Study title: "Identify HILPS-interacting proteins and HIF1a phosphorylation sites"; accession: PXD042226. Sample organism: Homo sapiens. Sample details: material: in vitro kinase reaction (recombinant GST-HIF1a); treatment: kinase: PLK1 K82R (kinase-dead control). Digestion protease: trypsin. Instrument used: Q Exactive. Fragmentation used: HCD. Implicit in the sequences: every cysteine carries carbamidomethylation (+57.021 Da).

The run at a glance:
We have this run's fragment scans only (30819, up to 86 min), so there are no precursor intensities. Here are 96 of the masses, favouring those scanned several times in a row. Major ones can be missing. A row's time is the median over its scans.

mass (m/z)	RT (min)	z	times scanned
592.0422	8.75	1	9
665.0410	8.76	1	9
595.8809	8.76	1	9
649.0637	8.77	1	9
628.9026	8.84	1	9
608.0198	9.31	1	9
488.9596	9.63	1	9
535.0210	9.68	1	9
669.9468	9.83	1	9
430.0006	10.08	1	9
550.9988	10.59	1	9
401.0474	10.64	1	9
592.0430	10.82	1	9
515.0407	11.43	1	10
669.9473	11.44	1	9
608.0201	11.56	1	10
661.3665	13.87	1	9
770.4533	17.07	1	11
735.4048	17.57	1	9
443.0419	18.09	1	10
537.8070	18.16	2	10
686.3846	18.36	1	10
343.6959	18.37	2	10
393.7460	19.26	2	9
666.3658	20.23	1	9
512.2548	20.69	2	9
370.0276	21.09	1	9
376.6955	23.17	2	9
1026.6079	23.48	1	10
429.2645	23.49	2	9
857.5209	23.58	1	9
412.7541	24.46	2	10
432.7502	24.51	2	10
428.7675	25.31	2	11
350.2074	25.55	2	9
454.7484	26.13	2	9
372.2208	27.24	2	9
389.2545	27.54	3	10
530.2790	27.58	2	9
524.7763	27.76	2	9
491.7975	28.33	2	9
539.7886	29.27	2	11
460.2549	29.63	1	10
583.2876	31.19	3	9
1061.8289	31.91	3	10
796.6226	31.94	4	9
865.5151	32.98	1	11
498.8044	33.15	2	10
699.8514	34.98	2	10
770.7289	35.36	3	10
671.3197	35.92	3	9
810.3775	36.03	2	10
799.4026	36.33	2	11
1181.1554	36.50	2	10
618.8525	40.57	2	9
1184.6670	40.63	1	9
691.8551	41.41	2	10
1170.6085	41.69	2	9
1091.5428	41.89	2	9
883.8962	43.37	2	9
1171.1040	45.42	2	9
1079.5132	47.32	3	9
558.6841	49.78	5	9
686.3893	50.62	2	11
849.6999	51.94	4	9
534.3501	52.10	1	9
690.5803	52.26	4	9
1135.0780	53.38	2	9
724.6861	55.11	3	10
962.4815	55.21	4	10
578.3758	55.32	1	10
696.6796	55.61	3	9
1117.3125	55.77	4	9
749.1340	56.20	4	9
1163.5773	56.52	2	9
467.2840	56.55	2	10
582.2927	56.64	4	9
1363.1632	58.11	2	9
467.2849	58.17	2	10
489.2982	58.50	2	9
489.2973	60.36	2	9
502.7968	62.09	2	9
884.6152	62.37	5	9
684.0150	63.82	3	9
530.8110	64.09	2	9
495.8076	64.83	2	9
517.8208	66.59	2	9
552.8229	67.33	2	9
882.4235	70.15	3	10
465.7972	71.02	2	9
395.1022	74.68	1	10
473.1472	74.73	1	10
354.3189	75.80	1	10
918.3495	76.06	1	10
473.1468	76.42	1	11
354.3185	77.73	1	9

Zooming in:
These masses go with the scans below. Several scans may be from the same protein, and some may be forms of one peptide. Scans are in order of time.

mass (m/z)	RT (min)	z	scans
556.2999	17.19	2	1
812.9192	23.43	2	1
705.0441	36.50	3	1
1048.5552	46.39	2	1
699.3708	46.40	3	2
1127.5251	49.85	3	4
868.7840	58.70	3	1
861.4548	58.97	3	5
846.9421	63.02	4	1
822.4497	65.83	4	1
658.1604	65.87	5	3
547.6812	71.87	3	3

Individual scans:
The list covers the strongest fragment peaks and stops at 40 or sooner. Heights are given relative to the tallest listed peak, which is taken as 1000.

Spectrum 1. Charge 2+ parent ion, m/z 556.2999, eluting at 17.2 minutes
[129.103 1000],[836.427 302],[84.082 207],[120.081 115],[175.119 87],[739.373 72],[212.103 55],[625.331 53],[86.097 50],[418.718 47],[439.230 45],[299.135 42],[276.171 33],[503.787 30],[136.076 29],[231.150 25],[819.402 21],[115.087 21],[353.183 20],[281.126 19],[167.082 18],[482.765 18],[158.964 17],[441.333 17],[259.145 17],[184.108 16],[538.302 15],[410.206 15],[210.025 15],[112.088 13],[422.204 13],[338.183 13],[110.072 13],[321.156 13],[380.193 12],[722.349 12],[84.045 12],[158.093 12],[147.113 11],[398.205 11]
Interpreted peaks:
y1 175.119
y2 338.183
y3 439.230
y4 538.302
y5 625.331
y6 739.373
y7 836.427
y7²⁺ 418.718
y8²⁺ 482.765
b2 276.171
y1-NH3 158.093
y2-NH3 321.156
y3-NH3 422.204
y6-NH3 722.349
y7-NH3 819.402
y7-NH3²⁺ 410.206
b2-NH3 259.145
int(PNS-H2O) 281.126
int(PNS) 299.135
int(PNSV) 398.205
K-NH3 immonium 84.082
R-NH3 immonium 112.088
F immonium 120.081
Y immonium 136.076
Interpretation: FKPNSVTYR (0.99)
From: ATP-dependent RNA helicase DHX30 (DHX30, Q7L2E3)

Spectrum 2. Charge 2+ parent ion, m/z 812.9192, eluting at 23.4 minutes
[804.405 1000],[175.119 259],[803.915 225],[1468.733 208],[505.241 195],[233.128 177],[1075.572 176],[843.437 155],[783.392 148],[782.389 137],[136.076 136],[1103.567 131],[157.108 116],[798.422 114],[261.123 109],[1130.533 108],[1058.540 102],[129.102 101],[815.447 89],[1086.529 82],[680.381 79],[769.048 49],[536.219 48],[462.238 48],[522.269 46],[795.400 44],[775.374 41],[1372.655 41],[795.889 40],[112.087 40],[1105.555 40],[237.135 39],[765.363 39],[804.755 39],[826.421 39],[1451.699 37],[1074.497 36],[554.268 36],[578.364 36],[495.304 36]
Interpreted peaks:
y1 175.119
y4 522.269
y6 782.389
y9 1130.533
y12 1468.733
b4 495.304
b6 680.381
b7 843.437
b9 1103.567
y1-H2O 157.108
y4-NH3 505.241
y6-NH3 765.363
y12-NH3 1451.699
b2-NH3 237.135
b7-NH3 826.421
b8-NH3²⁺ 462.238
b9-NH3 1086.529
a9 1075.572
parent-H2O²⁺ 803.915
parent-NH3²⁺ 804.405
int(YP-CO) 233.128
int(YP) 261.123
R-NH3 immonium 112.087
Y immonium 136.076
Interpretation: RPIQGQYPYPYSR (0.99)
From: AT-rich interactive domain-containing protein 1B (ARID1B, Q8NFD5)

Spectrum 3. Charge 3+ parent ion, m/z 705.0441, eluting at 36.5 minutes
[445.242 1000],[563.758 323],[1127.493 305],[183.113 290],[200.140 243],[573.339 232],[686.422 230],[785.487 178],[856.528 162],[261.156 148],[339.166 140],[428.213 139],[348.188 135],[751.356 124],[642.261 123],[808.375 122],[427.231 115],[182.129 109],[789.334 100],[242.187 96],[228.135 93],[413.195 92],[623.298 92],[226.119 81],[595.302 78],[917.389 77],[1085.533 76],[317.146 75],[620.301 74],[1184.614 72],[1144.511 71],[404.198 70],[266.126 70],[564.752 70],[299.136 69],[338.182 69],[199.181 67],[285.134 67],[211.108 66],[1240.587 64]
Interpreted peaks:
y2 261.156
y3 348.188
y4 445.242
y5 573.339
y6 686.422
y7 785.487
y8 856.528
b2 228.135
b10 1144.511
y4-H2O 427.231
y4-NH3 428.213
b2-NH3 211.108
b3-H2O 338.182
b3-NH3 339.166
b5-NH3 623.298
b6-NH3 751.356
b7-NH3 808.375
b7-H2O²⁺ 404.198
b10-NH3 1127.493
b10-H2O²⁺ 563.758
b11-NH3 1240.587
b11-H2O²⁺ 620.301
a2 200.140
int(LK) 242.187
int(HQ) 266.126
int(FH) 285.134
int(PSN) 299.136
int(QFH) 413.195
Interpretation: QVQFHQGFGDLAVLKPSNK (0.99)
From: Unconventional myosin-Ie (MYO1E, Q12965)

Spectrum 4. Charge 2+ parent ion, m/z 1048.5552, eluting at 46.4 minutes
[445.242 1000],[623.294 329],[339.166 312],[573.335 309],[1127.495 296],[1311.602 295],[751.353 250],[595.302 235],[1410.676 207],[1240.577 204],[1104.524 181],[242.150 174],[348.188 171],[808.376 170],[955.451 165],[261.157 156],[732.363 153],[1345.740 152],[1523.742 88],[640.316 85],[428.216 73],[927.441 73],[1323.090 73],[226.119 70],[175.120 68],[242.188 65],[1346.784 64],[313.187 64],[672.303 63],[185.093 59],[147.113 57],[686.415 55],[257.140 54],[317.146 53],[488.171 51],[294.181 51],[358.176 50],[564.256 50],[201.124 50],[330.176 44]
Against scan 3, the neutral mass is about 17.01 Da lighter. Recurring here: that scan's y2, y3, y4, y5 and y6. Moved by the same mass: that scan's b10 to 1127.495.
Interpreted peaks:
y1 147.113
y2 261.157
y3 348.188
y4 445.242
y5 573.335
y6 686.415
y13 1345.740
b3 339.166
b5 623.294
b6 751.353
b7 808.376
b8 955.451
b10 1127.495
b10²⁺ 564.256
b11 1240.577
b12 1311.602
b13 1410.676
b14 1523.742
y3-H2O 330.176
y4-NH3 428.216
a5 595.302
int(PS) 185.093
int(LK) 242.188
int(KPS) 313.187
Interpretation: (-17.03)-QVQFHQGFGDLAVLKPSNK (0.99)
From: Unconventional myosin-Ie (MYO1E, Q12965)

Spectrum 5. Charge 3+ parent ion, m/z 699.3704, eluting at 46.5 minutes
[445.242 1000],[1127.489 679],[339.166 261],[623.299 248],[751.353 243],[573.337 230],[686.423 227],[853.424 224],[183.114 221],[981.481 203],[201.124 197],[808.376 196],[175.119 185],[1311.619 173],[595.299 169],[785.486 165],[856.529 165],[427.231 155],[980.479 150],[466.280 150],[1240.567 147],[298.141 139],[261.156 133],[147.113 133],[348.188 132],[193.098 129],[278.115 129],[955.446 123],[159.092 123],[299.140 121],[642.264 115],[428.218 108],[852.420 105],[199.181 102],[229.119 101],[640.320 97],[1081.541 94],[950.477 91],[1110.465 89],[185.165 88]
The same neutral mass as scan 4, at another charge and at about the same time. Shared peaks include scan 4's b11, b12, y1, y2, y3, y4, y5 and y6.
Interpreted peaks:
y1 147.113
y2 261.156
y3 348.188
y4 445.242
y5 573.337
y6 686.423
y7 785.486
y8 856.529
b3 339.166
b5 623.299
b6 751.353
b7 808.376
b8 955.446
b10 1127.489
b11 1240.567
b12 1311.619
y4-H2O 427.231
y4-NH3 428.218
b2-H2O 193.098
b10-NH3 1110.465
a2 183.114
a5 595.299
int(DL-CO) 201.124
int(DL) 229.119
Interpretation: (-17.03)-QVQFHQGFGDLAVLKPSNK (0.99)
From: Unconventional myosin-Ie (MYO1E, Q12965)

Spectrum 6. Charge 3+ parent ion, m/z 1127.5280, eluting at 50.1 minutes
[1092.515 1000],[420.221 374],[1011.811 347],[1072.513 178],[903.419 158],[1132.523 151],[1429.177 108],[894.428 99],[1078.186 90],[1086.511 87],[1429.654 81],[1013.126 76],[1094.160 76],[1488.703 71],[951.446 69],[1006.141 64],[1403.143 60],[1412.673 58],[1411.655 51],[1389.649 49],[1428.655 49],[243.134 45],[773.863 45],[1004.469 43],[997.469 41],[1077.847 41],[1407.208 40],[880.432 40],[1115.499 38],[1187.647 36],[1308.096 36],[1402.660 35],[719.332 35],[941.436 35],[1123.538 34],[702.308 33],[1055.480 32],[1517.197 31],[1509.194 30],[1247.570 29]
Interpreted peaks: -
Interpretation: unassigned

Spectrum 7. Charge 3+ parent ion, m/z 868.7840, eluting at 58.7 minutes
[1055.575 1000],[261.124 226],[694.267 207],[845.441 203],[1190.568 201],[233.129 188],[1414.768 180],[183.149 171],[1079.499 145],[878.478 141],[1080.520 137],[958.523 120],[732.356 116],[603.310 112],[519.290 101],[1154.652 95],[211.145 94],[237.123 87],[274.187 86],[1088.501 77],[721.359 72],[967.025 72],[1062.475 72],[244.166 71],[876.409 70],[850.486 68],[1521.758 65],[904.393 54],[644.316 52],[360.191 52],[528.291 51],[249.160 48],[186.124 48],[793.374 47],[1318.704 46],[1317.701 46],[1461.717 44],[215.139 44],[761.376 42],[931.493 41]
Interpreted peaks:
y2 274.187
y5 603.310
y6 732.356
y7 845.441
y8 958.523
y9 1055.575
y9²⁺ 528.291
y10 1154.652
y11 1317.701
y12 1414.768
b7 694.267
b9 904.393
b11 1062.475
b12 1190.568
b13²⁺ 644.316
y9-H2O²⁺ 519.290
a9 876.409
int(PL-CO) 183.149
int(GK) 186.124
int(PL) 211.145
int(IT) 215.139
int(PY-CO) 233.129
int(PY) 261.124
int(PYV) 360.191
y11 13C 1318.704
Interpretation: DSGPLSDPITGKPYVPLLEAEEVR plus a sodium ion in place of a proton (+21.982 Da), site not determined (0.90)
From: ATP-dependent RNA helicase DHX30 (DHX30, Q7L2E3)

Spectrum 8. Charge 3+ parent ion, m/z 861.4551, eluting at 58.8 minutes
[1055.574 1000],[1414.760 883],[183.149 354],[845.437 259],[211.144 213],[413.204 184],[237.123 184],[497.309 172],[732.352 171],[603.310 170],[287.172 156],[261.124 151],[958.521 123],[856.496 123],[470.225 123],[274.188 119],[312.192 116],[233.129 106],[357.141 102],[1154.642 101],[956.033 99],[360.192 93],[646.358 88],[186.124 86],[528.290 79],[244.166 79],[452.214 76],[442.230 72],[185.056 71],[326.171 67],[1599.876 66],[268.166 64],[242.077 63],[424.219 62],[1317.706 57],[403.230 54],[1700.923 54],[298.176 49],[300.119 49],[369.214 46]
Against scan 7, this peptide measures about 21.99 Da lighter. Shared peaks include scan 7's y6, y7, y8, y9, y9²⁺, y10, y11 and y12.
Interpreted peaks:
y2 274.188
y3 403.230
y5 603.310
y6 732.352
y7 845.437
y8 958.521
y9 1055.574
y9²⁺ 528.290
y10 1154.642
y11 1317.706
y12 1414.760
y14 1599.876
y15 1700.923
y17²⁺ 956.033
b4 357.141
b5 470.225
b2-H2O 185.056
b3-H2O 242.077
b5-H2O 452.214
a5 442.230
int(PL-CO) 183.149
int(GK) 186.124
int(PL) 211.144
int(PY-CO) 233.129
int(PY) 261.124
int(GPL) 268.166
int(TGK) 287.172
int(PLS) 298.176
int(SDP) 300.119
int(PIT) 312.192
int(DPI) 326.171
int(PYV) 360.192
int(PITG) 369.214
int(PLSD) 413.204
int(PITGK) 497.309
Interpretation: DSGPLSDPITGKPYVPLLEAEEVR (0.99)
From: ATP-dependent RNA helicase DHX30 (DHX30, Q7L2E3)

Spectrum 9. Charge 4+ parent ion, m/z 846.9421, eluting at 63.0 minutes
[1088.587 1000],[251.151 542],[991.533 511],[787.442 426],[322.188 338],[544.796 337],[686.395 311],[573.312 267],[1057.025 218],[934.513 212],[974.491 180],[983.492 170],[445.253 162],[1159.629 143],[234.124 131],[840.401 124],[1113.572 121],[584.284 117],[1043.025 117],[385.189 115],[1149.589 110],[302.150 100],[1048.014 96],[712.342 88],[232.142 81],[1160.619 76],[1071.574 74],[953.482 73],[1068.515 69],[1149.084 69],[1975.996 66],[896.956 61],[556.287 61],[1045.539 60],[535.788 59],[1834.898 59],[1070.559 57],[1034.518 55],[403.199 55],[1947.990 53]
Interpreted peaks:
y2 232.142
y4 445.253
y5 573.312
y6 686.395
y7 787.442
y8 934.513
y9 991.533
y10 1088.587
y10²⁺ 544.796
y11 1159.629
y28³⁺ 1045.539
b2 251.151
b3 322.188
b5 584.284
b6 712.342
b7 840.401
b8 953.482
b9 1068.515
b17²⁺ 983.492
b18²⁺ 1057.025
b19²⁺ 1113.572
b20²⁺ 1149.084
y5-NH3 556.287
y10-H2O²⁺ 535.788
b18-H2O²⁺ 1048.014
int(PGF) 302.150
int(PGFT) 403.199
b20²⁺ 13C 1149.589
Interpretation: LHAFDQQLDLELRPDSSFLAPGFTLQNVGR (0.99)
From: A disintegrin and metalloproteinase with thrombospondin motifs 1 (ADAMTS1, Q9UHI8)

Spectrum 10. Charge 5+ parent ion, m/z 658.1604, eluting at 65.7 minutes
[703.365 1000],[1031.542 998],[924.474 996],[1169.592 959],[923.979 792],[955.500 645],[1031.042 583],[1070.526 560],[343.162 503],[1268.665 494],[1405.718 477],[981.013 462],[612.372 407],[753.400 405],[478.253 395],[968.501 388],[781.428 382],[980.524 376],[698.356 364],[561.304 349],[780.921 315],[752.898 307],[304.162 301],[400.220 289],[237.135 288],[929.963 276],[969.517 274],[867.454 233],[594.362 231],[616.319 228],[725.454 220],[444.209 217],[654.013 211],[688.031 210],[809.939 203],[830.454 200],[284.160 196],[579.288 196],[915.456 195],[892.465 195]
Interpreted peaks:
y2 304.162
y4 561.304
y5 698.356
y8 955.500
y8²⁺ 478.253
y9 1070.526
y10 1169.592
y11 1268.665
y12 1405.718
y12²⁺ 703.365
y13²⁺ 752.898
y16²⁺ 923.979
y16³⁺ 616.319
y17²⁺ 980.524
y17³⁺ 654.013
y18²⁺ 1031.042
y24³⁺ 892.465
b6 612.372
b7 725.454
y16-NH3²⁺ 915.456
b6-H2O 594.362
int(VH) 237.135
int(IND) 343.162
int(LATN) 400.220
int(TIND) 444.209
y13²⁺ 13C 753.400
y16²⁺ 13C 924.474
y18²⁺ 13C 1031.542
Interpretation: IVLATNIAETSITINDIVHVVDSGLHKEER (0.90)
From: ATP-dependent RNA helicase DHX30 (DHX30, Q7L2E3)

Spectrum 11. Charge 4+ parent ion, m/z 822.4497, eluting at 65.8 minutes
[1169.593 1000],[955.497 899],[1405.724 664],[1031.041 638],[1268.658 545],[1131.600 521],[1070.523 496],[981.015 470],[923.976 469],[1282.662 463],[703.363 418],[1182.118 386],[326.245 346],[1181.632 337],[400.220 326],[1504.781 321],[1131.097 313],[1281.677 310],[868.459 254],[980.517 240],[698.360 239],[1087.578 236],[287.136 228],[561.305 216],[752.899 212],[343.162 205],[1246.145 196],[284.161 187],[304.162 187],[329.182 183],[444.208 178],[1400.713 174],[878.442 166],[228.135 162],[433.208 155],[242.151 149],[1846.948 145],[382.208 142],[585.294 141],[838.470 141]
The same neutral mass as scan 10, at another charge and at about the same time. The peaks in common include that scan's y10, y11, y12, y12²⁺, y13²⁺, y16²⁺, y17²⁺ and y18²⁺.
Interpreted peaks:
y2 304.162
y3 433.208
y4 561.305
y5 698.360
y7 868.459
y8 955.497
y9 1070.523
y10 1169.593
y10²⁺ 585.294
y11 1268.658
y12 1405.724
y12²⁺ 703.363
y13 1504.781
y13²⁺ 752.899
y16 1846.948
y16²⁺ 923.976
y17²⁺ 980.517
y18²⁺ 1031.041
y19²⁺ 1087.578
y20²⁺ 1131.097
y21²⁺ 1181.632
y22²⁺ 1246.145
y23²⁺ 1281.677
b3 326.245
y2-NH3 287.136
int(NI) 228.135
int(TNI) 329.182
int(IND) 343.162
int(LATN) 400.220
int(TIND) 444.208
y17²⁺ 13C 981.015
y20²⁺ 13C 1131.600
Interpretation: IVLATNIAETSITINDIVHVVDSGLHKEER (0.99)
From: ATP-dependent RNA helicase DHX30 (DHX30, Q7L2E3)

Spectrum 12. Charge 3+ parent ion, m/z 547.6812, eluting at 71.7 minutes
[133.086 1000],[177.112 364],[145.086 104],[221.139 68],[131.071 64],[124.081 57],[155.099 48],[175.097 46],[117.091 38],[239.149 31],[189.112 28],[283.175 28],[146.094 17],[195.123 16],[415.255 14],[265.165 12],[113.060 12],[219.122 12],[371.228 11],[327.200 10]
Interpreted peaks: -
Interpretation: no confident match

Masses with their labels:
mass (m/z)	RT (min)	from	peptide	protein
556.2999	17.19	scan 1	FKPNSVTYR	DHX30
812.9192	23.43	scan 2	RPIQGQYPYPYSR	ARID1B
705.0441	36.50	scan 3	QVQFHQGFGDLAVLKPSNK	MYO1E
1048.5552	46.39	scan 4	(-17.03)-QVQFHQGFGDLAVLKPSNK	MYO1E
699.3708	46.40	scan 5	(-17.03)-QVQFHQGFGDLAVLKPSNK	MYO1E
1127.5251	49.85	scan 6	unassigned	-
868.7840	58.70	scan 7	DSGPLSDPITGKPYVPLLEAEEVR + a sodium ion in place of a proton (+21.982 Da) (site open)	DHX30
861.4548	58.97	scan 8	DSGPLSDPITGKPYVPLLEAEEVR	DHX30
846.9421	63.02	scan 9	LHAFDQQLDLELRPDSSFLAPGFTLQNVGR	ADAMTS1
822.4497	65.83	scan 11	IVLATNIAETSITINDIVHVVDSGLHKEER	DHX30
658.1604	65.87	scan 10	IVLATNIAETSITINDIVHVVDSGLHKEER	DHX30
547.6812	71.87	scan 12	unassigned	-

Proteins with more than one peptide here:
- Scans 1, 7, 8, 10 and 11: 3 peptides of ATP-dependent RNA helicase DHX30 (DHX30, Q7L2E3). These scans cover residues 389-412, 727-756 and 1041-1049 of its 1194 residues.